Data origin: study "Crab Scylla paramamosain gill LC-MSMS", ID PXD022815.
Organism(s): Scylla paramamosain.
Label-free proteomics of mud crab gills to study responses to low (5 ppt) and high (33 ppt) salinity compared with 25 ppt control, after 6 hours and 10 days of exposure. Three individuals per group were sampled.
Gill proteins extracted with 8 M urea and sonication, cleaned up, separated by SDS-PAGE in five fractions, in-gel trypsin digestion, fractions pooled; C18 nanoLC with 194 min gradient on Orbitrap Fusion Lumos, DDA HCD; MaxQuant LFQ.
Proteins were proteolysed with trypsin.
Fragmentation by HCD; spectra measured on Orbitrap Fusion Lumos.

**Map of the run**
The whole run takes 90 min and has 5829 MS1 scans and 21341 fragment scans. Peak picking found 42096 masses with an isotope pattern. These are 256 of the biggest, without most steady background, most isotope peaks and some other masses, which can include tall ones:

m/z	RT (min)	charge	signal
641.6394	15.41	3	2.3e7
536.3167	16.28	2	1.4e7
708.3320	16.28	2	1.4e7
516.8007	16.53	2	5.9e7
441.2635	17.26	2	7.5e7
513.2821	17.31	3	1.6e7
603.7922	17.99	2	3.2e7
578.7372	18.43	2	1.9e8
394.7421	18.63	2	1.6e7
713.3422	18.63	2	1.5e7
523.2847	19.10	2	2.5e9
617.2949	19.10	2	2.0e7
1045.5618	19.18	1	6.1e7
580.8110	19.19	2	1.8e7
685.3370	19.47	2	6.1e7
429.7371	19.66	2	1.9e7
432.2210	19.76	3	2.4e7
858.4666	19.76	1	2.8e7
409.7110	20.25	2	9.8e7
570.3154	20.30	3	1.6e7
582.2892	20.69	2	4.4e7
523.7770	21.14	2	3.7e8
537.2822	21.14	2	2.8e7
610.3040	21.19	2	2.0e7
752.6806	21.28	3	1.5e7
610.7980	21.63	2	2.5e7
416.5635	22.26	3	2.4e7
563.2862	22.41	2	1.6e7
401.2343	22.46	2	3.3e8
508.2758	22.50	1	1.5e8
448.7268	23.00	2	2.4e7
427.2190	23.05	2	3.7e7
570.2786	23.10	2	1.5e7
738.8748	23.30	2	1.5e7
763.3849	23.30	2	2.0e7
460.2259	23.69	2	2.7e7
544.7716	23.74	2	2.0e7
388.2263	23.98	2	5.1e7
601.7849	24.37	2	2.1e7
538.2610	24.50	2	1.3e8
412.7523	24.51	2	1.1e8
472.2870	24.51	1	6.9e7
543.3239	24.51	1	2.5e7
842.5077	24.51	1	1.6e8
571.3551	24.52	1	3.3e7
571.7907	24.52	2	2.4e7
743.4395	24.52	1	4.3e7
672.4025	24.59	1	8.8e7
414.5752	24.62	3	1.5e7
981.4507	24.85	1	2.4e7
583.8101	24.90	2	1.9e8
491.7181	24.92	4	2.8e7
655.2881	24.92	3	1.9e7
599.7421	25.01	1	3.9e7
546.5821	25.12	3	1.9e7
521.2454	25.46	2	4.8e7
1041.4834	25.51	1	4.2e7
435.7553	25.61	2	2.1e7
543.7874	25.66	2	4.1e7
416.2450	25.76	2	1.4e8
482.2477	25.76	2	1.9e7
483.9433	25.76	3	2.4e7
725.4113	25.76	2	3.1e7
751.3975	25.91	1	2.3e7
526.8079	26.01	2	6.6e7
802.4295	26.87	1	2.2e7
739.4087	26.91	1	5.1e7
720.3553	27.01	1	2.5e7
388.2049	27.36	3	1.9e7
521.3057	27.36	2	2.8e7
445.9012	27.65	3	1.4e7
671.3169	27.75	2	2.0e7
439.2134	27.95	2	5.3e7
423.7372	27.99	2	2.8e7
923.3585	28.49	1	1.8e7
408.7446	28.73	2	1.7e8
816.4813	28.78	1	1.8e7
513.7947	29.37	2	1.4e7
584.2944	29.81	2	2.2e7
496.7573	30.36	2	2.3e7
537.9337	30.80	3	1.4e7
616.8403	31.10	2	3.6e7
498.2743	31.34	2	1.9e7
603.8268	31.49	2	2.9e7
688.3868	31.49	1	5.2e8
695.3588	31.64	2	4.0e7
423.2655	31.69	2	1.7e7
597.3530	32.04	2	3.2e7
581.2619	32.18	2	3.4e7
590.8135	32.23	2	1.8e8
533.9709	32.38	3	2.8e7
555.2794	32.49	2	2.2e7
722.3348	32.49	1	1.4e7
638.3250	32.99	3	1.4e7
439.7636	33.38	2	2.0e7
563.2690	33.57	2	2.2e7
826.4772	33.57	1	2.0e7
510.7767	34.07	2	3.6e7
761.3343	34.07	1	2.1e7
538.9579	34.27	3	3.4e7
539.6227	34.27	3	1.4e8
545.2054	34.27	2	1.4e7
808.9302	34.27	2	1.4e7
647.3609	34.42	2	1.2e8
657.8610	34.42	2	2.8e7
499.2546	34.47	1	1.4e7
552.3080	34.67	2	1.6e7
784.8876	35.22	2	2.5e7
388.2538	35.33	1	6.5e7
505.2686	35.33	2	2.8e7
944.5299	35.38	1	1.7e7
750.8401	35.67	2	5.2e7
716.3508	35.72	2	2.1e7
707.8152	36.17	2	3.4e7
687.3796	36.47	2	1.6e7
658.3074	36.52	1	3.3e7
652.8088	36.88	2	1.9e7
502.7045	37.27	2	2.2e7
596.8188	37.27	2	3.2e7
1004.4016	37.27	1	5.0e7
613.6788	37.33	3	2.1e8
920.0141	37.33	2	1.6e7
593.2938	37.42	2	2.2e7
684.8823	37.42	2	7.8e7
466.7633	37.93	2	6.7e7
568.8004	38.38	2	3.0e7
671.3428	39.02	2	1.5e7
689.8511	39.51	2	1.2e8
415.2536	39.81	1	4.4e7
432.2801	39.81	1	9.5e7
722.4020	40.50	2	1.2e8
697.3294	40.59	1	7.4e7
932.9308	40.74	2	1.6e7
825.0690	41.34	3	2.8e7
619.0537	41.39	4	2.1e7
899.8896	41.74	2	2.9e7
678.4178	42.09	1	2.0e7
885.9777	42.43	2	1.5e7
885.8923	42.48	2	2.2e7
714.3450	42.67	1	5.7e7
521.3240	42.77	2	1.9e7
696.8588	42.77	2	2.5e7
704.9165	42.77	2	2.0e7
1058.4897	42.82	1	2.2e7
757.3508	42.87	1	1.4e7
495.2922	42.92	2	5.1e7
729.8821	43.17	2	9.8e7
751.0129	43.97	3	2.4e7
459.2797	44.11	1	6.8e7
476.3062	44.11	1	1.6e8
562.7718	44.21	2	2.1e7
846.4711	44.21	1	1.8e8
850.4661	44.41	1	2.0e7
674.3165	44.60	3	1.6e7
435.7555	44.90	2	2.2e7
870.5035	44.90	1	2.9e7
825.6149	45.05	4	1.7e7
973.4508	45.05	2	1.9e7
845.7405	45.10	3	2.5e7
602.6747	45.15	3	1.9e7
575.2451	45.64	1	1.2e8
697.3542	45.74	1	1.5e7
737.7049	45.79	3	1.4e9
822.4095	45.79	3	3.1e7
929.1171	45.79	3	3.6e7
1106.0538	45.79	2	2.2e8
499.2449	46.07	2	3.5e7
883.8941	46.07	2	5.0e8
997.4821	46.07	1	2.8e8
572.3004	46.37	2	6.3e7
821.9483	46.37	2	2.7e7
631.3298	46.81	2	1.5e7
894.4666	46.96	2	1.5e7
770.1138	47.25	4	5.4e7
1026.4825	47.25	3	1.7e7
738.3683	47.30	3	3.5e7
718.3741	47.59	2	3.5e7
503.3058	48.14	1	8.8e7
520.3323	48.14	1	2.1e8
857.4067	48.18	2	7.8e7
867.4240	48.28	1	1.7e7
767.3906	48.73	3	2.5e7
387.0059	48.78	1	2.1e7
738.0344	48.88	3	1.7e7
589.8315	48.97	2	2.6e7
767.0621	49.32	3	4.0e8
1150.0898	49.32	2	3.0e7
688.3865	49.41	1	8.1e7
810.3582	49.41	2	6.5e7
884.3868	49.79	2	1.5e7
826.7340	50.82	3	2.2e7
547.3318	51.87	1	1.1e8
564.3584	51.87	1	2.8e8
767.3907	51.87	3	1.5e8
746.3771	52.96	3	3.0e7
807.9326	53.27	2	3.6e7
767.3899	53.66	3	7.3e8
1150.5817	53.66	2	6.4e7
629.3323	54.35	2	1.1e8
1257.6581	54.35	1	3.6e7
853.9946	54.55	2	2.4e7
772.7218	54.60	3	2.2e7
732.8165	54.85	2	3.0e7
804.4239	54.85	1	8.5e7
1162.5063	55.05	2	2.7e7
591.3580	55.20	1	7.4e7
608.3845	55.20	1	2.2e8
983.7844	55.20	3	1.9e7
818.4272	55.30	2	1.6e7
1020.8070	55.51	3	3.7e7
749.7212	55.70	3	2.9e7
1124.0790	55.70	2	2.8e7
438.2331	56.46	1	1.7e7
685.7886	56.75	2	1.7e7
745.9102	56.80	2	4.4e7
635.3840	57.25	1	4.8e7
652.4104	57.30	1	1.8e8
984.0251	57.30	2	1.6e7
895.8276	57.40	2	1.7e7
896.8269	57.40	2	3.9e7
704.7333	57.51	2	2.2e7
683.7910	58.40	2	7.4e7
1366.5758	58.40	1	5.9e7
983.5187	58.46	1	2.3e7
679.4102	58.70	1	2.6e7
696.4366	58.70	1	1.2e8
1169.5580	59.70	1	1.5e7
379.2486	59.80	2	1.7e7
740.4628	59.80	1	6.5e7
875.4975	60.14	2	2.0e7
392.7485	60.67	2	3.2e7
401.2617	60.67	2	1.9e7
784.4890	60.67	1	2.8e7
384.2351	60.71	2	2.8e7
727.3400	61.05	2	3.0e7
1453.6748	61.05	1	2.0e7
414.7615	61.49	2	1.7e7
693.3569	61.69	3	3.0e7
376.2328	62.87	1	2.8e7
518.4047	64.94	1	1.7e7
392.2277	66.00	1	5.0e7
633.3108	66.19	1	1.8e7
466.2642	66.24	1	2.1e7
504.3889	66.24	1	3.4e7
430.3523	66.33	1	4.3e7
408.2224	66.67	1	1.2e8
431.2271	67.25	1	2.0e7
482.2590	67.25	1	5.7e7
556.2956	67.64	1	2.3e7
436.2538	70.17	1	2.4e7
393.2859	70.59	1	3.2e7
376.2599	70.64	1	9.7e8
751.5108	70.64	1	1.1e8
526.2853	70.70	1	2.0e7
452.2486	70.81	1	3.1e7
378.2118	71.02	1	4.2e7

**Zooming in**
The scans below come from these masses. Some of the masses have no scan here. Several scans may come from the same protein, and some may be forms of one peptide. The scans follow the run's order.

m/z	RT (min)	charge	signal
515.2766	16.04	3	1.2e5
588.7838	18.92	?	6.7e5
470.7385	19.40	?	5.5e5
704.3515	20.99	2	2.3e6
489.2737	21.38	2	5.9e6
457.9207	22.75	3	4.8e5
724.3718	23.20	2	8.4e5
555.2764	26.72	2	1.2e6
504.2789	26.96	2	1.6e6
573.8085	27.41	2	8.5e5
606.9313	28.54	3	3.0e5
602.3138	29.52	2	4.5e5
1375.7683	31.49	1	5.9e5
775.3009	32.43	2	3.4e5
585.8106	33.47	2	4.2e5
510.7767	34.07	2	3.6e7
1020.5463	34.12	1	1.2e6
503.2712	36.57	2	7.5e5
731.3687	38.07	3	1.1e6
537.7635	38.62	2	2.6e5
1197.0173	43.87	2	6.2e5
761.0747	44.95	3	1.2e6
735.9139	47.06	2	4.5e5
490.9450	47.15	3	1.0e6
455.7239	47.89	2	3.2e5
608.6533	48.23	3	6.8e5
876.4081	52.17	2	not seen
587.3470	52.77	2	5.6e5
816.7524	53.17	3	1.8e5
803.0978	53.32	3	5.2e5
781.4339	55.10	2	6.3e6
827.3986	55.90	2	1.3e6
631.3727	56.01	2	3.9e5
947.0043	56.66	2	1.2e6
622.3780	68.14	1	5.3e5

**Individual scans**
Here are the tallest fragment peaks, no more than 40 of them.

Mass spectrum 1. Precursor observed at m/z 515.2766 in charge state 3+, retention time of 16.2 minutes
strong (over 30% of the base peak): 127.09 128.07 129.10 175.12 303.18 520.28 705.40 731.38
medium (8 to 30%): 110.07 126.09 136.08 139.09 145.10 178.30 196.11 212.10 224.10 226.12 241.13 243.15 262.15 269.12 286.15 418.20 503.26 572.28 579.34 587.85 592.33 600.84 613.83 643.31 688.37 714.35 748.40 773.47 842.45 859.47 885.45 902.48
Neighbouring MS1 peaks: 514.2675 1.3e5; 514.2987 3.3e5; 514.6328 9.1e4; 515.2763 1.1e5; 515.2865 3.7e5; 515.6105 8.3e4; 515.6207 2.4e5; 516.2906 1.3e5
Ranked matches:
1) ATNKPSLATAK[Carbamyl]DAGR, 0.35
2) TFASLAPLLPDDQR, 0.15
The fragments do not clearly separate these candidates.
From: Uncharacterized protein (O3P69_014128, A0AAW0SFY0), if the peptide is right
Assigned peaks, assuming the first: y1 at 175.12, y3 at 303.18, y4 at 418.20, y3-NH3 at 286.15, y5-NH3 at 572.28, y6-NH3 at 643.31, b3-H2O at 269.12, a2 at 145.10

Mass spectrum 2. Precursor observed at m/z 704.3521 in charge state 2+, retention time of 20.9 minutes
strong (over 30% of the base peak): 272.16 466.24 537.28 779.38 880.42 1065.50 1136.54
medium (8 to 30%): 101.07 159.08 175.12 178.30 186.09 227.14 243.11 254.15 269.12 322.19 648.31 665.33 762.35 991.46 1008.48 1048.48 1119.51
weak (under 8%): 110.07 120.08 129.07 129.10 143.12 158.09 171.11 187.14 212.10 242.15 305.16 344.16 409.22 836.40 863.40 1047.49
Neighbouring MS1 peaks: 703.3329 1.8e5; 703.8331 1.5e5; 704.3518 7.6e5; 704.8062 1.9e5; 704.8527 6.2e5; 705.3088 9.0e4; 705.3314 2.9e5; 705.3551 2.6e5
Ranked matches:
1) TGLAGQTNQAGSFR, 0.99
From: Uncharacterized protein (O3P69_013936, A0AAW0SSE8)
Assigned peaks: y1 at 175.12, y2 at 322.19, y3 at 409.22, y4 at 466.24, y5 at 537.28, y6 at 665.33, y7 at 779.38, y8 at 880.42, y9 at 1008.48, y10 at 1065.50, y11 at 1136.54, b2 at 159.08, b3 at 272.16, y1-NH3 at 158.09, y2-NH3 at 305.16, y6-NH3 at 648.31, y7-NH3 at 762.35, y8-NH3 at 863.40, y9-NH3 at 991.46, y10-H2O at 1047.49, y10-NH3 at 1048.48, y11-NH3 at 1119.51, b3-H2O at 254.15, internal AG at 129.07, internal GL-CO at 143.12, internal GL at 171.11, internal GQ at 186.09, internal GLA at 242.15, internal NQ at 243.11, internal QTN at 344.16, imm(Q) at 101.07, imm(F) at 120.08

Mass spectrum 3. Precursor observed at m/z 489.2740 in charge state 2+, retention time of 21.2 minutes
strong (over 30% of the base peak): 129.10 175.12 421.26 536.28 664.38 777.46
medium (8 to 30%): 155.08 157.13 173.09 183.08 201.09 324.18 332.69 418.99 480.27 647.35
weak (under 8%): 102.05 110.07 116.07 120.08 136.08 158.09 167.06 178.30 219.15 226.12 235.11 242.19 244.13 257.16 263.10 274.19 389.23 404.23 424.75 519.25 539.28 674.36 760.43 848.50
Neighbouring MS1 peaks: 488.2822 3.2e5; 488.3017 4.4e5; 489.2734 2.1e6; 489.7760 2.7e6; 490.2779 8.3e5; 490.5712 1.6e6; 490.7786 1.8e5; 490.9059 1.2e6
Ranked matches:
1) EAIKDFVR, 0.99
From: Anti-lipopolysaccharide factor (O3P69_004147, A0AAW0UFC5)
Assigned peaks: y1 at 175.12, y2 at 274.19, y3 at 421.26, y4 at 536.28, y5 at 664.38, y5 2+ at 332.69, y6 at 777.46, y6 2+ at 389.23, y7 at 848.50, y7 2+ at 424.75, b2 at 201.09, y1-NH3 at 158.09, y2-NH3 at 257.16, y3-NH3 at 404.23, y4-NH3 at 519.25, y5-NH3 at 647.35, y5-NH3 2+ at 324.18, y6-NH3 at 760.43, b2-H2O at 183.08, b5-H2O at 539.28, a1 at 102.05, a2 at 173.09, parent-H2O 2+ at 480.27, internal DF-CO at 235.11, internal IK at 242.19, internal KD at 244.13, internal DF at 263.10, imm(F) at 120.08

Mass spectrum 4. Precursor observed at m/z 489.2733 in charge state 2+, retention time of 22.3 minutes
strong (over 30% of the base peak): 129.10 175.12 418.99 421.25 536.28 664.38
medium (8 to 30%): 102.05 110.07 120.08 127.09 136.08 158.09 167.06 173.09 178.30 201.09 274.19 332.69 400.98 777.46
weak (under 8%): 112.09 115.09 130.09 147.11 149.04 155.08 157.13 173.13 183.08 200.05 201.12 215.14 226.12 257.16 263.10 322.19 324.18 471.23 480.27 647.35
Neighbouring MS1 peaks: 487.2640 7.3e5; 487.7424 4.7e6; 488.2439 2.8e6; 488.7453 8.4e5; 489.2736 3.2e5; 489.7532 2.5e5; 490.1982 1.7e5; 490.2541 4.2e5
The same precursor as scan 3. Shared peaks include scan 3's b2, y1, y2, y3, y4, y5, y5 2+ and y6.
Ranked matches:
1) EAIKDFVR, 0.99
From: Anti-lipopolysaccharide factor (O3P69_004147, A0AAW0UFC5)
Assigned peaks: y1 at 175.12, y2 at 274.19, y3 at 421.25, y4 at 536.28, y5 at 664.38, y5 2+ at 332.69, y6 at 777.46, b2 at 201.09, y1-NH3 at 158.09, y2-NH3 at 257.16, y5-NH3 at 647.35, y5-NH3 2+ at 324.18, b2-H2O at 183.08, a1 at 102.05, a2 at 173.09, parent-H2O 2+ at 480.27, internal DF at 263.10, imm(R-NH3) at 112.09, imm(F) at 120.08

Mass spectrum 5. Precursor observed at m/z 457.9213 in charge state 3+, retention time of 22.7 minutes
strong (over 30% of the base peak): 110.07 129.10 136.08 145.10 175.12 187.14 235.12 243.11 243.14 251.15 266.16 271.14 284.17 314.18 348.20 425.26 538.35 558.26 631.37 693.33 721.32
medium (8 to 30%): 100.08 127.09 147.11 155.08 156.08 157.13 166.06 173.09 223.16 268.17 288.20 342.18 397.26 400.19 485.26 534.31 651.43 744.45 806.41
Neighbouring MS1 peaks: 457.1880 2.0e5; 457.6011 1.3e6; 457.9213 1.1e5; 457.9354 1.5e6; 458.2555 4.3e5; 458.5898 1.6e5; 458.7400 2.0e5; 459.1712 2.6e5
Ranked matches:
1) RQDGTYIIHLR, 0.99
From: Small ribosomal subunit protein uS2 (O3P69_008893, A0AAW0TP93)
Assigned peaks: y1 at 175.12, y2 at 288.20, y3 at 425.26, y4 at 538.35, y5 at 651.43, b3 at 400.19, b5 at 558.26, b6 at 721.32, a6 at 693.33, imm(H) at 110.07, imm(Y) at 136.08

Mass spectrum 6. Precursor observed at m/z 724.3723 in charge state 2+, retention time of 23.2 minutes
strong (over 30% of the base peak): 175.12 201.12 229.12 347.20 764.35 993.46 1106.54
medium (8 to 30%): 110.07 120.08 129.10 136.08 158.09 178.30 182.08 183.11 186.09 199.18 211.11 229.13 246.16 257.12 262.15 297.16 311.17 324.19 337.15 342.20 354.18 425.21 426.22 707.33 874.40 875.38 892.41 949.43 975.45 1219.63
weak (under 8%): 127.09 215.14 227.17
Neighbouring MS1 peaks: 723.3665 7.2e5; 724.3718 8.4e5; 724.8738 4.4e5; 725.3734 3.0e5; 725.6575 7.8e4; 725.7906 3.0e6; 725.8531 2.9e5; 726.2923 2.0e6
Ranked matches:
1) EVLITQGGSTDTAR, 0.99
From: Adenosine 5'-monophosphoramidase HINT3 (O3P69_005967, A0AAW0U486)
Assigned peaks: y1 at 175.12, y2 at 246.16, y3 at 347.20, y7 at 707.33, y8 at 764.35, y9 at 892.41, y10 at 993.46, y11 at 1106.54, y12 at 1219.63, b2 at 229.12, b3 at 342.20, y1-NH3 at 158.09, y2-NH3 at 229.13, y9-H2O at 874.40, y9-NH3 at 875.38, y10-H2O at 975.45, b2-H2O at 211.11, b3-H2O at 324.19, a2 at 201.12, internal QG at 186.09, internal LI-CO at 199.18, internal IT at 215.14, internal LI at 227.17

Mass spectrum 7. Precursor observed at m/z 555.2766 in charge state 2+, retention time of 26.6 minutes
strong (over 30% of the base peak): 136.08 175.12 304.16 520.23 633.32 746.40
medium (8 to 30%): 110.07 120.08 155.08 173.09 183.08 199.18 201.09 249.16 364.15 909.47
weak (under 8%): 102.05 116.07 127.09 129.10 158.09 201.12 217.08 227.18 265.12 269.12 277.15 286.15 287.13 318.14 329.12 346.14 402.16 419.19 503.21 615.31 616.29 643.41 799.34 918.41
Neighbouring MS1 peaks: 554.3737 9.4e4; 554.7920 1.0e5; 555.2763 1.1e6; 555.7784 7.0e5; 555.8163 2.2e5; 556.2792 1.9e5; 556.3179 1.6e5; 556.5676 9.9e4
Ranked matches:
1) EAYIITDER, 0.99
From: Uncharacterized protein (O3P69_014036, A0AAW0SQY9)
Assigned peaks: y1 at 175.12, y2 at 304.16, y3 at 419.19, y4 at 520.23, y5 at 633.32, y6 at 746.40, y7 at 909.47, b2 at 201.09, b3 at 364.15, y1-NH3 at 158.09, y2-H2O at 286.15, y2-NH3 at 287.13, y3-NH3 at 402.16, y4-NH3 at 503.21, y5-H2O at 615.31, y5-NH3 at 616.29, b2-H2O at 183.08, b3-H2O at 346.14, a1 at 102.05, a2 at 173.09, internal II-CO at 199.18, internal TD at 217.08, internal II at 227.18, internal YI-CO at 249.16, internal YI at 277.15, imm(Y) at 136.08

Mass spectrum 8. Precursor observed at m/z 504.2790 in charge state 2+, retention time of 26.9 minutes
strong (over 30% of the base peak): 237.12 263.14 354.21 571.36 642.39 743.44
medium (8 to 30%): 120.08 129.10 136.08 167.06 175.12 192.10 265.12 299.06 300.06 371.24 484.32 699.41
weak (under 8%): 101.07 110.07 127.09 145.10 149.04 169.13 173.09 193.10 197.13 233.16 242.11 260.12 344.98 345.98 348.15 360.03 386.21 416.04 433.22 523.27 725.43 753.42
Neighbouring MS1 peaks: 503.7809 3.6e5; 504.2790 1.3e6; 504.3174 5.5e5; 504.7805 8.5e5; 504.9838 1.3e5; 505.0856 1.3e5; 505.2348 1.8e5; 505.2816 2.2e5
Ranked matches:
1) TYTASLPVR, 0.99
From: MD-2-related lipid-recognition domain-containing protein (O3P69_017183, A0AAW0TUR3)
Assigned peaks: y1 at 175.12, y3 at 371.24, y4 at 484.32, y5 at 571.36, y6 at 642.39, y7 at 743.44, b2 at 265.12, y3-NH3 at 354.21, y7-H2O at 725.43, b3-H2O at 348.15, a2 at 237.12, internal TA-CO at 145.10, internal PV-CO at 169.13, internal TA at 173.09, internal PV at 197.13, internal TAS-H2O at 242.11, internal TAS at 260.12, imm(Y) at 136.08

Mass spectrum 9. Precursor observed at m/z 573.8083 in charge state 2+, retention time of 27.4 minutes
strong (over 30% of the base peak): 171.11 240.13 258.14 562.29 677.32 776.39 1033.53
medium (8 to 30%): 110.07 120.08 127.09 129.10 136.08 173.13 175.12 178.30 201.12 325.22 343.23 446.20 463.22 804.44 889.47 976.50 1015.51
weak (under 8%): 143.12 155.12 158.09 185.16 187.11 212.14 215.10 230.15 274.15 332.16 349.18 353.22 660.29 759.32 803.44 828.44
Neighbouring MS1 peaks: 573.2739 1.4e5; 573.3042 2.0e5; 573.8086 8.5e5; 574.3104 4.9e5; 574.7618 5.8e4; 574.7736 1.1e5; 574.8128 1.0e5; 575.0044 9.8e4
Ranked matches:
1) IGSLVDVNSSR, 0.99
From: Mago nashi (O3P69_017646, A0AAW0TY34)
Assigned peaks: y1 at 175.12, y3 at 349.18, y4 at 463.22, y5 at 562.29, y6 at 677.32, y7 at 776.39, y8 at 889.47, y9 at 976.50, y10 at 1033.53, b2 at 171.11, b3 at 258.14, y1-NH3 at 158.09, y3-NH3 at 332.16, y4-NH3 at 446.20, y6-NH3 at 660.29, y10-H2O at 1015.51, b3-H2O at 240.13, b4-H2O at 353.22, a2 at 143.12, a3 at 230.15, internal SL-CO at 173.13, internal VD-CO at 187.11, internal SL at 201.12, internal VD at 215.10

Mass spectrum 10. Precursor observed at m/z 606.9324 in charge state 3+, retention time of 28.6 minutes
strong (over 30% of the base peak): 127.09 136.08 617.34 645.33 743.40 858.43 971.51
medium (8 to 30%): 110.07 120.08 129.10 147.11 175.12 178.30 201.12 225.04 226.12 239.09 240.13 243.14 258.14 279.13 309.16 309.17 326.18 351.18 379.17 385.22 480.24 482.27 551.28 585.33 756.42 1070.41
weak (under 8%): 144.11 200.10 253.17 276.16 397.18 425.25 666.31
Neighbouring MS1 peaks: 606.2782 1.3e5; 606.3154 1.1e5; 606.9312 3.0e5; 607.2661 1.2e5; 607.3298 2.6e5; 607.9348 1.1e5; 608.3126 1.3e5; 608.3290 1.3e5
Ranked matches:
1) IRDPYYDDDDAGFEK, 0.99
From: Low molecular weight phosphotyrosine protein phosphatase (O3P69_006364, A0AAW0U2B2)
Assigned peaks: y1 at 147.11, y2 at 276.16, y4 at 480.24, y5 at 551.28, y6 at 666.31, b3 at 385.22, b4 at 482.27, b5 at 645.33, y1-H2O at 129.10, y2-H2O at 258.14, b2-NH3 at 253.17, b2-NH3 2+ at 127.09, a5 at 617.34, imm(F) at 120.08, imm(Y) at 136.08

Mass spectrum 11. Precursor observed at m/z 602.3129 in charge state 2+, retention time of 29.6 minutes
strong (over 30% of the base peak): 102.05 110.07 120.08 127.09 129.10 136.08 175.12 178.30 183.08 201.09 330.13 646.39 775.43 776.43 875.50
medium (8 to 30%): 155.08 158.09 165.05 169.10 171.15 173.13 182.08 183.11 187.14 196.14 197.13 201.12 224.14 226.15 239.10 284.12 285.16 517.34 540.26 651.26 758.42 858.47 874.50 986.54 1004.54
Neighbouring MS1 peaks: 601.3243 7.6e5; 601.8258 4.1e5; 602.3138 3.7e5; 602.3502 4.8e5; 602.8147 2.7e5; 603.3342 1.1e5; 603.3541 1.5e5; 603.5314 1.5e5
Ranked matches:
1) [Acetyl]-SAEVEETLKR, 0.99
From: Dynein light chain roadblock (O3P69_009479, A0AAW0STP6)
Assigned peaks: y1 at 175.12, y4 at 517.34, y5 at 646.39, y6 at 775.43, y7 at 874.50, b2 at 201.09, b3 at 330.13, y1-NH3 at 158.09, b2-H2O at 183.08, a1 at 102.05

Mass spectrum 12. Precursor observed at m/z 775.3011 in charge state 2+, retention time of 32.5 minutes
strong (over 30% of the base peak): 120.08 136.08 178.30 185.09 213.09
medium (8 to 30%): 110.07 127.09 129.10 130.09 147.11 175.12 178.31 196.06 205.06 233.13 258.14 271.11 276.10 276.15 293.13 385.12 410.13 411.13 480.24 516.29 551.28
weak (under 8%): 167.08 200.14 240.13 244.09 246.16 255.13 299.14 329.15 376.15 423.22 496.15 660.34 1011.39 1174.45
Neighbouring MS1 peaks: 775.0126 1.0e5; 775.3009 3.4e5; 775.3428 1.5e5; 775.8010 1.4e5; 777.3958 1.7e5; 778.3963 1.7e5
Against scan 10, the neutral mass is about 269.19 Da lighter. The peaks in common include that scan's y1, y2, y4 and y5. Moved by the same mass: that scan's b4 to 213.09 (b2 here), b5 to 376.15 (b3 here).
Ranked matches:
1) DPYYDDDDAGFEK, 0.99
From: Low molecular weight phosphotyrosine protein phosphatase (O3P69_006364, A0AAW0U2B2)
Assigned peaks: y1 at 147.11, y2 at 276.15, y3 at 423.22, y4 at 480.24, y5 at 551.28, y9 at 1011.39, y10 at 1174.45, b2 at 213.09, b3 at 376.15, y1-H2O at 129.10, y1-NH3 at 130.09, y2-H2O at 258.14, a2 at 185.09, internal DAG at 244.09, imm(F) at 120.08, imm(Y) at 136.08

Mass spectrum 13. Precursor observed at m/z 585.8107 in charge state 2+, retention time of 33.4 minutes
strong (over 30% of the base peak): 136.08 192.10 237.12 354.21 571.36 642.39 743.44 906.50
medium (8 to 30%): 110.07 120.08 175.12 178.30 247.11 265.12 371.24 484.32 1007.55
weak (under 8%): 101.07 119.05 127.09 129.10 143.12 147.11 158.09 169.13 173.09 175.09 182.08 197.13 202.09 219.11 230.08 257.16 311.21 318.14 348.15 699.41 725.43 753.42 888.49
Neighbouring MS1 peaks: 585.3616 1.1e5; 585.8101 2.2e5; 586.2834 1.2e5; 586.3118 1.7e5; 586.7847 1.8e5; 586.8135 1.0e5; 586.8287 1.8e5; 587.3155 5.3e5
Compared with scan 8, this peptide measures about 163.06 Da heavier. Recurring here: that scan's y1, y3, y4, y5, y6 and y7.
Ranked matches:
1) YTYTASLPVR, 0.99
From: MD-2-related lipid-recognition domain-containing protein (O3P69_017183, A0AAW0TUR3)
Assigned peaks: y1 at 175.12, y3 at 371.24, y4 at 484.32, y5 at 571.36, y6 at 642.39, y7 at 743.44, y8 at 906.50, y9 at 1007.55, b2 at 265.12, y1-NH3 at 158.09, y2-NH3 at 257.16, y3-NH3 at 354.21, y7-H2O at 725.43, y8-H2O at 888.49, b2-H2O at 247.11, a2 at 237.12, internal PV-CO at 169.13, internal TA at 173.09, internal PV at 197.13, imm(Y) at 136.08

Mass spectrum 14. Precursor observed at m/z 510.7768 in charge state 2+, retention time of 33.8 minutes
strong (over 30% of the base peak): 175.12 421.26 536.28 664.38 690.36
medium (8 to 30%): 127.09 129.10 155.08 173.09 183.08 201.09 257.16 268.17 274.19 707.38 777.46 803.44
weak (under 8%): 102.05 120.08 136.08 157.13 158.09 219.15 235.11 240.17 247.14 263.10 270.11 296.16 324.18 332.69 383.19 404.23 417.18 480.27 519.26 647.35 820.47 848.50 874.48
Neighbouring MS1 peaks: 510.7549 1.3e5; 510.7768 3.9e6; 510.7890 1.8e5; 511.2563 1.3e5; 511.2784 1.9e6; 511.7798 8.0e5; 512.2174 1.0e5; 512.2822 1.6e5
Against scan 3, the neutral mass is about 43.01 Da heavier. The peaks in common include that scan's b2, y1, y2, y3 and y4. Moved by the same mass: that scan's y5 to 707.38, y6 to 820.47.
Ranked matches:
1) EAIK[Carbamyl]DFVR, 0.85
From: Anti-lipopolysaccharide factor (O3P69_004147, A0AAW0UFC5)
Assigned peaks: y1 at 175.12, y2 at 274.19, y3 at 421.26, y4 at 536.28, y5 at 707.38, y6 at 820.47, b2 at 201.09, y1-NH3 at 158.09, y2-NH3 at 257.16, y3-NH3 at 404.23, y4-NH3 at 519.26, y5-NH3 at 690.36, y6-NH3 at 803.44, y7-NH3 at 874.48, b2-H2O at 183.08, b3-H2O at 296.16, a1 at 102.05, a2 at 173.09, internal FV-CO at 219.15, internal DF-CO at 235.11, internal FV at 247.14, internal DF at 263.10, imm(F) at 120.08

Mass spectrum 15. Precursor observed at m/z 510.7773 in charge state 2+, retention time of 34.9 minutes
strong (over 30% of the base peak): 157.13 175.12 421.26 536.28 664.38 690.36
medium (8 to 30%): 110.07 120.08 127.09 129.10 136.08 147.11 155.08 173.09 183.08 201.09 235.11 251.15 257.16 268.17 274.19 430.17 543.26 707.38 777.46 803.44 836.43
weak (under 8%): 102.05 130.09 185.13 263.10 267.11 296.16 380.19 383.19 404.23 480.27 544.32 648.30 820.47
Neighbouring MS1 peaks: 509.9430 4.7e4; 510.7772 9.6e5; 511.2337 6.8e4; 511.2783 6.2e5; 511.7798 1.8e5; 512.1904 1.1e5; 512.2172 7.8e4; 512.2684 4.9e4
The same precursor as scan 14. Shared peaks include that scan's b2, y1, y2, y3, y4, y5 and y6.
Ranked matches:
1) EAIK[Carbamyl]DFVR, 0.90
From: Anti-lipopolysaccharide factor (O3P69_004147, A0AAW0UFC5)
Assigned peaks: y1 at 175.12, y2 at 274.19, y3 at 421.26, y4 at 536.28, y5 at 707.38, y6 at 820.47, b2 at 201.09, y2-NH3 at 257.16, y3-NH3 at 404.23, y5-NH3 at 690.36, y6-NH3 at 803.44, b2-H2O at 183.08, b3-H2O at 296.16, a1 at 102.05, a2 at 173.09, internal AI-CO at 157.13, internal AI at 185.13, internal DF-CO at 235.11, internal DF at 263.10, imm(F) at 120.08

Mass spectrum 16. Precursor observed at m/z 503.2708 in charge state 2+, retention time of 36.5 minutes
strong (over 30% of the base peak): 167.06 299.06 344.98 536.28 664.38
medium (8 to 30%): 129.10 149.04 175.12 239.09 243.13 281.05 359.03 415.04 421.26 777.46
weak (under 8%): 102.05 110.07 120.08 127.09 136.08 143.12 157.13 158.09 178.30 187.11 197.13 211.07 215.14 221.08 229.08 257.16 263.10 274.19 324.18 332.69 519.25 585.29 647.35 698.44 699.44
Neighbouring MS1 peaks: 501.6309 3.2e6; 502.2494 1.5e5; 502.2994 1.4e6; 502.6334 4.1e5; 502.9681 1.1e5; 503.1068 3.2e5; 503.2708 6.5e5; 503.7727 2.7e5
Against scan 3, the neutral mass is about 27.99 Da heavier. Recurring here: that scan's y1, y2, y3, y4, y5, y5 2+ and y6. Shifted by that mass: that scan's b2 to 229.08.
Ranked matches:
1) [Formyl]-EAIKDFVR, 0.75
From: Anti-lipopolysaccharide factor (O3P69_004147, A0AAW0UFC5), if the peptide is right
Assigned peaks: y1 at 175.12, y2 at 274.19, y3 at 421.26, y4 at 536.28, y5 at 664.38, y5 2+ at 332.69, y6 at 777.46, b2 at 229.08, b5 at 585.29, y1-NH3 at 158.09, y2-NH3 at 257.16, y4-NH3 at 519.25, y5-NH3 at 647.35, y5-NH3 2+ at 324.18, b2-H2O at 211.07, imm(E) at 102.05, imm(F) at 120.08

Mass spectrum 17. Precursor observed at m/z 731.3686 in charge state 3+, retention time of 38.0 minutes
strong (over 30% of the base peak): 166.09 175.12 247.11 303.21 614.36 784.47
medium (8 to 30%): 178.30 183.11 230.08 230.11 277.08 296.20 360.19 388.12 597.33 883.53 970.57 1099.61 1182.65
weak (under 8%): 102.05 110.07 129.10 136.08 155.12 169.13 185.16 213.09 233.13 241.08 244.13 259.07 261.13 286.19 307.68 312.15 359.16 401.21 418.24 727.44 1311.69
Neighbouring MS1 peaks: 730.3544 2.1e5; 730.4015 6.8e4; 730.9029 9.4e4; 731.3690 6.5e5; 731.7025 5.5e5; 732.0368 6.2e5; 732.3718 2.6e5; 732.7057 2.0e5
Ranked matches:
1) VM[Oxidation]LVTQEEM[Oxidation]ESVGLPVDKR, 0.99
From: NADH dehydrogenase [ubiquinone] 1 beta subcomplex subunit 7 (O3P69_019511, A0AAW0SY00)
Assigned peaks: y1 at 175.12, y2 at 303.21, y3 at 418.24, y5 at 614.36, y5 2+ at 307.68, y6 at 727.44, y7 at 784.47, y8 at 883.53, y9 at 970.57, y10 at 1099.61, b2 at 247.11, b3 at 360.19, y2-NH3 at 286.19, y3-NH3 at 401.21, y5-NH3 at 597.33, y11-CH4SO at 1182.65, y12-CH4SO at 1311.69, b2-CH4SO at 183.11, b3-CH4SO at 296.20, internal TQ at 230.11, internal M[Oxidation]L-CO at 233.13, internal DK at 244.13, internal EM[Oxidation]-H2O at 259.07, internal M[Oxidation]L at 261.13, internal EM[Oxidation] at 277.08, internal PVD at 312.15, internal TQE at 359.16, imm(E) at 102.05

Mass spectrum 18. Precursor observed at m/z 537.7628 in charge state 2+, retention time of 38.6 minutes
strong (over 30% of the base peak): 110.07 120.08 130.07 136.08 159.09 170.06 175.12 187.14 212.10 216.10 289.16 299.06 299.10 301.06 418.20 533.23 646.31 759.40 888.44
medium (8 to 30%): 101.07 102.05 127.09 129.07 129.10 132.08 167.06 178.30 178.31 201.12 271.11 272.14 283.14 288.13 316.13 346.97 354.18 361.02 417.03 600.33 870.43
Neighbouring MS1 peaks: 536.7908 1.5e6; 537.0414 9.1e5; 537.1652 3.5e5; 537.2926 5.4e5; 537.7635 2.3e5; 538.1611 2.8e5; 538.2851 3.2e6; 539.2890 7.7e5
Ranked matches:
1) WELLDENR, 0.99
From: MD-2-related lipid-recognition domain-containing protein (O3P69_017183, A0AAW0TUR3)
Assigned peaks: y1 at 175.12, y2 at 289.16, y3 at 418.20, y4 at 533.23, y5 at 646.31, y6 at 759.40, y7 at 888.44, b2 at 316.13, y2-NH3 at 272.14, y7-H2O at 870.43, a2 at 288.13, imm(E) at 102.05, imm(W) at 159.09

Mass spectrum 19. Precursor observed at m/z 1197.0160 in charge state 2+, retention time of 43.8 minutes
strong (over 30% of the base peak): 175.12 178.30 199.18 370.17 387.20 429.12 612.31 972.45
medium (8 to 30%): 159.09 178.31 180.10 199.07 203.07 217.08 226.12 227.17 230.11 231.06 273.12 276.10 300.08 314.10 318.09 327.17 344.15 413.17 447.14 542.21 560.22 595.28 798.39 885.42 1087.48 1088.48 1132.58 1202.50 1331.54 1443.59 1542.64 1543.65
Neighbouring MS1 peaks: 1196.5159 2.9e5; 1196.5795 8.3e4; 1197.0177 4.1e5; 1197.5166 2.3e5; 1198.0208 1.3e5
Ranked matches:
1) IIDDSEIM[Oxidation]QEDDSSWPQPDR picked at isotope +1, 0.99
From: Mago nashi (O3P69_017646, A0AAW0TY34)
Assigned peaks: y1 at 175.12, y3 at 387.20, y5 at 612.31, y6 at 798.39, y7 at 885.42, y8 at 972.45, y9 at 1087.48, y10 at 1202.50, y11 at 1331.54, b2 at 227.17, y2-NH3 at 273.12, y3-NH3 at 370.17, y5-NH3 at 595.28, y13-CH4SO at 1542.64, a2 at 199.18, internal SE-H2O at 199.07, internal DS at 203.07, internal SE at 217.08, internal PQ at 226.12, internal DD at 231.06, internal M[Oxidation]Q at 276.10, internal DDS-H2O at 300.08, internal DDS at 318.09, internal IDD at 344.15, internal DDSE at 447.14, imm(W) at 159.09, y9 isotope at 1088.48, y13-CH4SO isotope at 1543.65

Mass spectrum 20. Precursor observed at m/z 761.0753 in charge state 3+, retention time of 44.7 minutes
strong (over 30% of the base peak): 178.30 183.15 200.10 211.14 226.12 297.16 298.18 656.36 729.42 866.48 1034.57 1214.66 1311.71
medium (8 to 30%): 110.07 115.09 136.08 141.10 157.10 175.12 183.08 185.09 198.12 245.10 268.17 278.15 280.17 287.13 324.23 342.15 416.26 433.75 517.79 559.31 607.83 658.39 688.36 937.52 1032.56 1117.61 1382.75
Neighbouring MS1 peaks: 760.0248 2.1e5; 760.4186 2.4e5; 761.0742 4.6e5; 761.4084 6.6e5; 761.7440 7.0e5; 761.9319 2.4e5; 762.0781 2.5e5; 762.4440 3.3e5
Ranked matches:
1) AQSPLLPQAPPM[Oxidation]PAHALEQIR, 0.99
From: Uncharacterized protein (O3P69_013936, A0AAW0SSE8)
Assigned peaks: y1 at 175.12, y3 at 416.26, y5 at 658.39, y6 at 729.42, y7 at 866.48, y7 2+ at 433.75, y8 at 937.52, y9 at 1034.57, y9 2+ at 517.79, y12 2+ at 688.36, b2 at 200.10, b3 at 287.13, y10-CH4SO at 1117.61, y11-CH4SO at 1214.66, y12-CH4SO at 1311.71, y12-CH4SO 2+ at 656.36, y13-CH4SO at 1382.75, y19-H2O 2+ at 1032.56, b2-NH3 at 183.08, internal SPL-H2O at 280.17, internal PQA at 297.16, internal SPL at 298.18, internal PLL at 324.23, internal PPM[Oxidation] at 342.15, imm(H) at 110.07

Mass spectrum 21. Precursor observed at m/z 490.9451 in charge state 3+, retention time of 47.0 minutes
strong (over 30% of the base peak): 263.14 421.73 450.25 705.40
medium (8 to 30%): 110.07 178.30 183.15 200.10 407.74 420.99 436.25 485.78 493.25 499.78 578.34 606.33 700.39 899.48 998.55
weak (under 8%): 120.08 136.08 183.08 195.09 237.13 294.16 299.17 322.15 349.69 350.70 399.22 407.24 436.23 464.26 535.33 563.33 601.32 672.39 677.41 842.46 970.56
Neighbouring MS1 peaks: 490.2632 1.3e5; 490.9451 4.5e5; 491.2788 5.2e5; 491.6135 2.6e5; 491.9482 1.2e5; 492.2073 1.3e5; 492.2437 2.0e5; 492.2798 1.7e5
Ranked matches:
1) AQVHGIVHGVPLPF, 0.99
From: MD-2-related lipid-recognition domain-containing protein (O3P69_017183, A0AAW0TUR3)
Assigned peaks: y2 at 263.14, b2 at 200.10, b3 at 299.17, b4 at 436.23, b5 at 493.25, b6 at 606.33, b7 at 705.40, b8 at 842.46, b8 2+ at 421.73, b9 at 899.48, b9 2+ at 450.25, b10 at 998.55, b10 2+ at 499.78, b2-NH3 at 183.08, a6 at 578.34, a7 at 677.41, a10 at 970.56, internal HG at 195.09, internal VH at 237.13, internal VHG at 294.16, internal VHGI at 407.24, imm(H) at 110.07, imm(F) at 120.08

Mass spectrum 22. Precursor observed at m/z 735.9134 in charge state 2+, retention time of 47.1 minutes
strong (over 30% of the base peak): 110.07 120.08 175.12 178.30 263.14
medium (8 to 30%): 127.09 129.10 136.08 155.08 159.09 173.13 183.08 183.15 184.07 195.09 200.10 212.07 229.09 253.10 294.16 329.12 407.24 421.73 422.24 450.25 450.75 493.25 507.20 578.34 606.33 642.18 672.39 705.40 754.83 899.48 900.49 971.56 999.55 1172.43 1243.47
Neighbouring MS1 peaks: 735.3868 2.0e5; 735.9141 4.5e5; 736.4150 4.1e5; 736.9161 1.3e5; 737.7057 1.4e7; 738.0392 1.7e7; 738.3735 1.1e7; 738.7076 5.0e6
The same neutral mass as scan 21, in a different charge state and at about the same time. The peaks in common include scan 21's b2, b5, b6, b7, b8 2+, b9, b9 2+ and y2.
Ranked matches:
1) AQVHGIVHGVPLPF, 0.99
From: MD-2-related lipid-recognition domain-containing protein (O3P69_017183, A0AAW0TUR3)
Assigned peaks: y2 at 263.14, b2 at 200.10, b5 at 493.25, b6 at 606.33, b7 at 705.40, b8 2+ at 421.73, b9 at 899.48, b9 2+ at 450.25, b2-NH3 at 183.08, a6 at 578.34, internal HG at 195.09, internal VHG at 294.16, internal VHGI at 407.24, imm(H) at 110.07, imm(F) at 120.08, b9 2+ isotope at 450.75

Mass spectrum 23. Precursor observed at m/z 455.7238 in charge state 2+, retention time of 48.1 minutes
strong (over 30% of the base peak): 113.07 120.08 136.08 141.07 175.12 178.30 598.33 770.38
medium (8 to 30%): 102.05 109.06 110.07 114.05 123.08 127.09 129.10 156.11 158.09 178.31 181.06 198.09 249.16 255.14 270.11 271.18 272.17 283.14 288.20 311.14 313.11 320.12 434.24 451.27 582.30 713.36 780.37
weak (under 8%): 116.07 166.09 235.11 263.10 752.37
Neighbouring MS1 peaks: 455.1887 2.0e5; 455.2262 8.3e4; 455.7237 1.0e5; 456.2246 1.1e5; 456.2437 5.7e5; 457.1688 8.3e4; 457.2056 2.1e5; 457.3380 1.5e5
Ranked matches:
1) [Carbamyl]-PGDFYIR, 0.80
From: Mago nashi (O3P69_017646, A0AAW0TY34), if the peptide is right
Assigned peaks: y1 at 175.12, y2 at 288.20, y3 at 451.27, y4 at 598.33, y5 at 713.36, y6 at 770.38, b1 at 141.07, b2 at 198.09, b3 at 313.11, y1-NH3 at 158.09, y2-NH3 at 271.18, y3-NH3 at 434.24, y6-H2O at 752.37, a1 at 113.07, internal DF-CO at 235.11, internal DF at 263.10, internal FY-CO at 283.14, internal FY at 311.14, internal GDF at 320.12, imm(F) at 120.08, imm(Y) at 136.08

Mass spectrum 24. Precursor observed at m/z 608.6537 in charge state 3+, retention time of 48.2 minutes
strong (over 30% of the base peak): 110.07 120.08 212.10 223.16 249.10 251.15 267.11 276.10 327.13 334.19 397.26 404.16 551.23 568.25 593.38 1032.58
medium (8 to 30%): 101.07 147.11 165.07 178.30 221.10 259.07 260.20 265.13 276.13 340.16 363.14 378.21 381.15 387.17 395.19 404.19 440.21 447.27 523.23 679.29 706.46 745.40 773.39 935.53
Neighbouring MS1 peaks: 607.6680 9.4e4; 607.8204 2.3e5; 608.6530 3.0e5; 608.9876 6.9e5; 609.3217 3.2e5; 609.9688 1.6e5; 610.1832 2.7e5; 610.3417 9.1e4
Ranked matches:
1) M[Oxidation]QQFQIPNDLPVHIK, 0.99
From: Uncharacterized protein (O3P69_001610, A0AAW0V3E9)
Assigned peaks: y1 at 147.11, y2 at 260.20, y3 at 397.26, y5 at 593.38, y6 at 706.46, y8 at 935.53, y9 at 1032.58, b2 at 276.10, b3 at 404.16, b4 at 551.23, b5 at 679.29, b2-CH4SO at 212.10, b2-NH3 at 259.07, b3-CH4SO at 340.16, a4 at 523.23, internal HI-CO at 223.16, internal HI at 251.15, internal QF at 276.13, internal PND at 327.13, internal PVH at 334.19, internal QQF at 404.19, internal IPND at 440.21, internal LPVH at 447.27, imm(Q) at 101.07, imm(H) at 110.07, imm(F) at 120.08

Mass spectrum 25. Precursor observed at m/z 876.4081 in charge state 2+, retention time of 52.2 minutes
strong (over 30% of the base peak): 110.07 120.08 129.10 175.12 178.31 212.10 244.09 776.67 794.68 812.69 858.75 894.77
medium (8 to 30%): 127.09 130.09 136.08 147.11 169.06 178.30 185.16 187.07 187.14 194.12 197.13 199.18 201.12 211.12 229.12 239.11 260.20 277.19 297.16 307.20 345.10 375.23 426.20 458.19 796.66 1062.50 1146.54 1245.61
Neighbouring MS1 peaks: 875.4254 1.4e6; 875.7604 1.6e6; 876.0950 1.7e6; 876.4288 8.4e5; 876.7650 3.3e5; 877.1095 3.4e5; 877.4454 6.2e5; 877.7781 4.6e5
Ranked matches:
1) [Acetyl]-SGGLSVM[Oxidation]SLEENDVTR, 0.90
From: Small ribosomal subunit protein uS2 (O3P69_008893, A0AAW0TP93)
Assigned peaks: y1 at 175.12, y3 at 375.23, y9 at 1062.50, b2 at 187.07, b3 at 244.09, b2-H2O at 169.06, b5-H2O at 426.20

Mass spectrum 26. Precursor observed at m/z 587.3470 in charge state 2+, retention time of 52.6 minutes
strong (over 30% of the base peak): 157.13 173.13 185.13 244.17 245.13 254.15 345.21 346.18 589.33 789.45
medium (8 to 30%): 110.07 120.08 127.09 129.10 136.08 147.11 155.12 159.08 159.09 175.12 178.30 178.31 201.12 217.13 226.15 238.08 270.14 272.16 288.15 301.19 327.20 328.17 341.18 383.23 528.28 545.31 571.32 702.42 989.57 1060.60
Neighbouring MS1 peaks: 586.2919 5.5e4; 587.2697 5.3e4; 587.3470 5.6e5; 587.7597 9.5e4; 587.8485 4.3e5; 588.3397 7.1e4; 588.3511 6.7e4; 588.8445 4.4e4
Ranked matches:
1) LASISLPFTPK, 0.99
From: MD-2-related lipid-recognition domain-containing protein (O3P69_017183, A0AAW0TUR3)
Assigned peaks: y1 at 147.11, y2 at 244.17, y3 at 345.21, y5 at 589.33, y6 at 702.42, y7 at 789.45, y9 at 989.57, y10 at 1060.60, b2 at 185.13, b3 at 272.16, y1-H2O at 129.10, y2-H2O at 226.15, y3-H2O at 327.20, y5-H2O at 571.32, b3-H2O at 254.15, a2 at 157.13, internal AS at 159.08, internal SI-CO at 173.13, internal SI at 201.12, internal PF-CO at 217.13, internal PF at 245.13, internal SIS-H2O at 270.14, internal SIS at 288.15, internal PFT-H2O at 328.17, internal PFT at 346.18, imm(F) at 120.08

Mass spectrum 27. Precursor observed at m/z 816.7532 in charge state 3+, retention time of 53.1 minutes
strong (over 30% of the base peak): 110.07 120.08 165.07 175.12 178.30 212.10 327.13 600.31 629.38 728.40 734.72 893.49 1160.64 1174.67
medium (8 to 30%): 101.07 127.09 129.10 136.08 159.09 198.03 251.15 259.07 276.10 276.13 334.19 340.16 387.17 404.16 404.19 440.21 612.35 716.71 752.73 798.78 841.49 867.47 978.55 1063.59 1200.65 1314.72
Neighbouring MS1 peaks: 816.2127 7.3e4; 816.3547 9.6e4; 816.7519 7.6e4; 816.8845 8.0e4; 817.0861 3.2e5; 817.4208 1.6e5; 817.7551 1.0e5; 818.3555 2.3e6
Ranked matches: no reliable match

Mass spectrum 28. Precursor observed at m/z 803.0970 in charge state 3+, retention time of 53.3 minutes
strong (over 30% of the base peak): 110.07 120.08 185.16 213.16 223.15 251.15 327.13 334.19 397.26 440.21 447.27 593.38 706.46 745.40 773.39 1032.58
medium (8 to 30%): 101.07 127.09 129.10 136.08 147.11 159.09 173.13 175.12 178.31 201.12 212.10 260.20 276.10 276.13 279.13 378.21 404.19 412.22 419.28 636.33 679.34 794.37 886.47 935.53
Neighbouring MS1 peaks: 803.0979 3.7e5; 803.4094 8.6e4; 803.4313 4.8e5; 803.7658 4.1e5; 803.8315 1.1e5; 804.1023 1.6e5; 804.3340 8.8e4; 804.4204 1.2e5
Ranked matches:
1) VLAEK[Carbamyl]M[Oxidation]QQFQIPNDLPVHIK, 0.40
From: Uncharacterized protein (O3P69_001610, A0AAW0V3E9), if the peptide is right
Assigned peaks: y1 at 147.11, y2 at 260.20, y3 at 397.26, y5 at 593.38, y6 at 706.46, y8 at 935.53, y9 at 1032.58, b2 at 213.16, y1-H2O at 129.10, a2 at 185.16, internal PN at 212.10, internal HI-CO at 223.15, internal HI at 251.15, internal M[Oxidation]Q at 276.10, internal QF at 276.13, internal PND at 327.13, internal PVH at 334.19, internal QQF at 404.19, internal IPND at 440.21, internal LPVH at 447.27, internal PNDLPV at 636.33, imm(Q) at 101.07, imm(H) at 110.07, imm(F) at 120.08

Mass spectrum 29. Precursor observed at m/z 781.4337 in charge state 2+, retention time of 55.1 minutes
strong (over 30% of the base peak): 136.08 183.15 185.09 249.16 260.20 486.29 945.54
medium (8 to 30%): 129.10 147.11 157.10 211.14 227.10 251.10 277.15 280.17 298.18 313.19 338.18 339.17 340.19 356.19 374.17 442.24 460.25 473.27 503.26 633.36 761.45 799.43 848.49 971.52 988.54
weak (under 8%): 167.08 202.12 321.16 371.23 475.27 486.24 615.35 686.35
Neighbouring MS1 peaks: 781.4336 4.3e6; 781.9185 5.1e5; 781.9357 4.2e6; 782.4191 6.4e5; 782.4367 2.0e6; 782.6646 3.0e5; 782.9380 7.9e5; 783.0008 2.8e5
Ranked matches: no confident match

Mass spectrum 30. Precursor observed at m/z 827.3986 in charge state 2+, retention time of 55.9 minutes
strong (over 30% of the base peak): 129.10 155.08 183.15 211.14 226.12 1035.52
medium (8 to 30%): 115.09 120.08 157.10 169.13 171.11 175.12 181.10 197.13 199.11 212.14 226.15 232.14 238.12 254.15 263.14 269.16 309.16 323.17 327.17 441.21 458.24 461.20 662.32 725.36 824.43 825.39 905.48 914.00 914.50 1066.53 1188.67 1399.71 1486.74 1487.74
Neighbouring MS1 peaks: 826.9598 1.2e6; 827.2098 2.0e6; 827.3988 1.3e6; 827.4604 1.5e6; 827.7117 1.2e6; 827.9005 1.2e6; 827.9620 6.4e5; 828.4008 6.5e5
Ranked matches:
1) TGPTFDPLYGFPEGR, 0.90
From: NADH dehydrogenase [ubiquinone] 1 beta subcomplex subunit 7 (O3P69_019511, A0AAW0SY00)
Assigned peaks: y1 at 175.12, y2 at 232.14, y4 at 458.24, y6 at 662.32, y7 at 825.39, y9 at 1035.52, y4-NH3 at 441.21, b3-H2O at 238.12, internal PTFD at 461.20, imm(F) at 120.08

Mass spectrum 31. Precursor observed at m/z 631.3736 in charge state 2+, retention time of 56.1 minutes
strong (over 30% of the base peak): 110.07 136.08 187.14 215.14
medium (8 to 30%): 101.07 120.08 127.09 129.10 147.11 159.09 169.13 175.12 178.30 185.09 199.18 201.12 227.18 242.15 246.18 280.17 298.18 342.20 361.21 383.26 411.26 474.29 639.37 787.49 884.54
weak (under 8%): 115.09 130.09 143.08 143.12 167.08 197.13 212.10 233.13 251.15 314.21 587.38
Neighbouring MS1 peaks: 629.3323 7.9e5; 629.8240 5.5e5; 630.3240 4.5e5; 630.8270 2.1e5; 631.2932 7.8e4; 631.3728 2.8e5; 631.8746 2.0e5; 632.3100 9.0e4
Ranked matches:
1) TLYPSLILDVK, 0.99
From: MD-2-related lipid-recognition domain-containing protein (O3P69_017183, A0AAW0TUR3)
Assigned peaks: y1 at 147.11, y2 at 246.18, y3 at 361.21, y4 at 474.29, y5 at 587.38, y7 at 787.49, y8 at 884.54, b2 at 215.14, y1-H2O at 129.10, y1-NH3 at 130.09, b2-H2O at 197.13, a2 at 187.14, internal PS-H2O at 167.08, internal PS at 185.09, internal LI-CO at 199.18, internal SL at 201.12, internal LI at 227.18, internal PSL-H2O at 280.17, internal PSL at 298.18, internal SLI at 314.21, internal ILD at 342.20, internal PSLI at 411.26, internal PSLILD at 639.37, imm(Y) at 136.08

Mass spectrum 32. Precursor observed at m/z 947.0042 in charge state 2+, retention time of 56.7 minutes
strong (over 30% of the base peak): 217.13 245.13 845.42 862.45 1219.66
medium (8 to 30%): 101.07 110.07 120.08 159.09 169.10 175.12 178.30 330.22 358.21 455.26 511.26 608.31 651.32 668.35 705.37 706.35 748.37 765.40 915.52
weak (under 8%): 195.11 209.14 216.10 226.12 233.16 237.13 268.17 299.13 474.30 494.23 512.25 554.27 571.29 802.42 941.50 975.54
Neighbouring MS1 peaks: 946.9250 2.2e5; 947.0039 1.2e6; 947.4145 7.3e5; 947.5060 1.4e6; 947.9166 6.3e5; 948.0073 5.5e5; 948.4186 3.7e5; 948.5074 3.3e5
Ranked matches:
1) TSQPFIPFIPPPPQGNR, 0.90
From: Uncharacterized protein (O3P69_013936, A0AAW0SSE8)
Assigned peaks: y1 at 175.12, y5 at 571.29, y6 at 668.35, y7 at 765.40, y8 at 862.45, y9 at 975.54, y11 at 1219.66, y5-NH3 at 554.27, y6-NH3 at 651.32, y7-NH3 at 748.37, y8-NH3 at 845.42, b3-H2O at 299.13, internal PP at 195.11, internal SQ at 216.10, internal PF-CO at 217.13, internal QP at 226.12, internal PF at 245.13, internal PFI at 358.21, internal PFIP at 455.26, internal PPQGN at 494.23, imm(Q) at 101.07, imm(F) at 120.08

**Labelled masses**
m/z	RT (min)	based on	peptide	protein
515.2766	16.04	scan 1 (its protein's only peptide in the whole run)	ATNKPSLATAK[Carbamyl]DAGR (only a guess)	Uncharacterized protein (A0AAW0SFY0), if the peptide is right (rests on one peptide)
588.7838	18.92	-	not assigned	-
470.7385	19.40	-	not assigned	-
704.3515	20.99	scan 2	TGLAGQTNQAGSFR	Uncharacterized protein (A0AAW0SSE8)
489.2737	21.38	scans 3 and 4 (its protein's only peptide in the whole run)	EAIKDFVR	Anti-lipopolysaccharide factor (A0AAW0UFC5) (rests on one peptide)
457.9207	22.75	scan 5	RQDGTYIIHLR	Small ribosomal subunit protein uS2 (A0AAW0TP93)
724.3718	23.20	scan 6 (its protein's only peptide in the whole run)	EVLITQGGSTDTAR	Adenosine 5'-monophosphoramidase HINT3 (A0AAW0U486) (rests on one peptide)
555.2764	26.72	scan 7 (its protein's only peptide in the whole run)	EAYIITDER	Uncharacterized protein (A0AAW0SQY9) (rests on one peptide)
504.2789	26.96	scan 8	TYTASLPVR	MD-2-related lipid-recognition domain-containing protein (A0AAW0TUR3)
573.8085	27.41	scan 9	IGSLVDVNSSR	Mago nashi (A0AAW0TY34)
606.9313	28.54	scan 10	IRDPYYDDDDAGFEK	Low molecular weight phosphotyrosine protein phosphatase (A0AAW0U2B2)
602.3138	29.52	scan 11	[Acetyl]-SAEVEETLKR	Dynein light chain roadblock (A0AAW0STP6)
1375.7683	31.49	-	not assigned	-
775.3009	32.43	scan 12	DPYYDDDDAGFEK	Low molecular weight phosphotyrosine protein phosphatase (A0AAW0U2B2)
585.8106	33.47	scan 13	YTYTASLPVR	MD-2-related lipid-recognition domain-containing protein (A0AAW0TUR3)
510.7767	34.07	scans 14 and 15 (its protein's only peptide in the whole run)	EAIK[Carbamyl]DFVR	Anti-lipopolysaccharide factor (A0AAW0UFC5) (rests on one peptide)
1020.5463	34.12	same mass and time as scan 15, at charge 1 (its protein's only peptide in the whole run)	EAIK[Carbamyl]DFVR	Anti-lipopolysaccharide factor (A0AAW0UFC5) (rests on one peptide)
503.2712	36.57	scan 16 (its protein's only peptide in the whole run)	[Formyl]-EAIKDFVR (uncertain)	Anti-lipopolysaccharide factor (A0AAW0UFC5), if the peptide is right (rests on one peptide)
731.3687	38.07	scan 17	VM[Oxidation]LVTQEEM[Oxidation]ESVGLPVDKR	NADH dehydrogenase [ubiquinone] 1 beta subcomplex subunit 7 (A0AAW0SY00)
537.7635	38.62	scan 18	WELLDENR	MD-2-related lipid-recognition domain-containing protein (A0AAW0TUR3)
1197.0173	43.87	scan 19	IIDDSEIM[Oxidation]QEDDSSWPQPDR picked at isotope +1	Mago nashi (A0AAW0TY34)
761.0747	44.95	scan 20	AQSPLLPQAPPM[Oxidation]PAHALEQIR	Uncharacterized protein (A0AAW0SSE8)
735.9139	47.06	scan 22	AQVHGIVHGVPLPF	MD-2-related lipid-recognition domain-containing protein (A0AAW0TUR3)
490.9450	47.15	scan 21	AQVHGIVHGVPLPF	MD-2-related lipid-recognition domain-containing protein (A0AAW0TUR3)
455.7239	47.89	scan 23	[Carbamyl]-PGDFYIR (uncertain)	Mago nashi (A0AAW0TY34), if the peptide is right
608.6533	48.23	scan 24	M[Oxidation]QQFQIPNDLPVHIK	Uncharacterized protein (A0AAW0V3E9)
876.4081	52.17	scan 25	[Acetyl]-SGGLSVM[Oxidation]SLEENDVTR	Small ribosomal subunit protein uS2 (A0AAW0TP93)
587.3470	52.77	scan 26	LASISLPFTPK	MD-2-related lipid-recognition domain-containing protein (A0AAW0TUR3)
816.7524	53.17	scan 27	not assigned	-
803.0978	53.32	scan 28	VLAEK[Carbamyl]M[Oxidation]QQFQIPNDLPVHIK (only a guess)	Uncharacterized protein (A0AAW0V3E9), if the peptide is right
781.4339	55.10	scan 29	not assigned	-
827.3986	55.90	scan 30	TGPTFDPLYGFPEGR	NADH dehydrogenase [ubiquinone] 1 beta subcomplex subunit 7 (A0AAW0SY00)
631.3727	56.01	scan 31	TLYPSLILDVK	MD-2-related lipid-recognition domain-containing protein (A0AAW0TUR3)
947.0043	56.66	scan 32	TSQPFIPFIPPPPQGNR	Uncharacterized protein (A0AAW0SSE8)
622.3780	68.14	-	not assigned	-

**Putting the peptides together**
- Scans 2, 20 and 32: 3 peptides of Uncharacterized protein (O3P69_013936, A0AAW0SSE8). These scans cover residues 25-41, 76-89 and 111-131 of its 153 residues.
- Scans 5 and 25: 2 peptides of Small ribosomal subunit protein uS2 (O3P69_008893, A0AAW0TP93). These scans cover residues 2-17 and 42-52 of its 278 residues.
- Scans 8, 13, 18, 21, 22, 26 and 31: 6 peptides of MD-2-related lipid-recognition domain-containing protein (O3P69_017183, A0AAW0TUR3). These scans cover residues 54-64, 72-85 and 108-136 of its 149 residues.
- Scans 9 and 19: 2 peptides of Mago nashi (O3P69_017646, A0AAW0TY34). These scans cover residues 63-82 and 104-114 of its 146 residues. Scan 23 may belong here too.
- Scans 10 and 12: 2 peptides of Low molecular weight phosphotyrosine protein phosphatase (O3P69_006364, A0AAW0U2B2). These scans cover residues 126-140 of its 158 residues.
- Scans 17 and 30: 2 peptides of NADH dehydrogenase [ubiquinone] 1 beta subcomplex subunit 7 (O3P69_019511, A0AAW0SY00). These scans cover residues 20-34 and 38-56 of its 126 residues.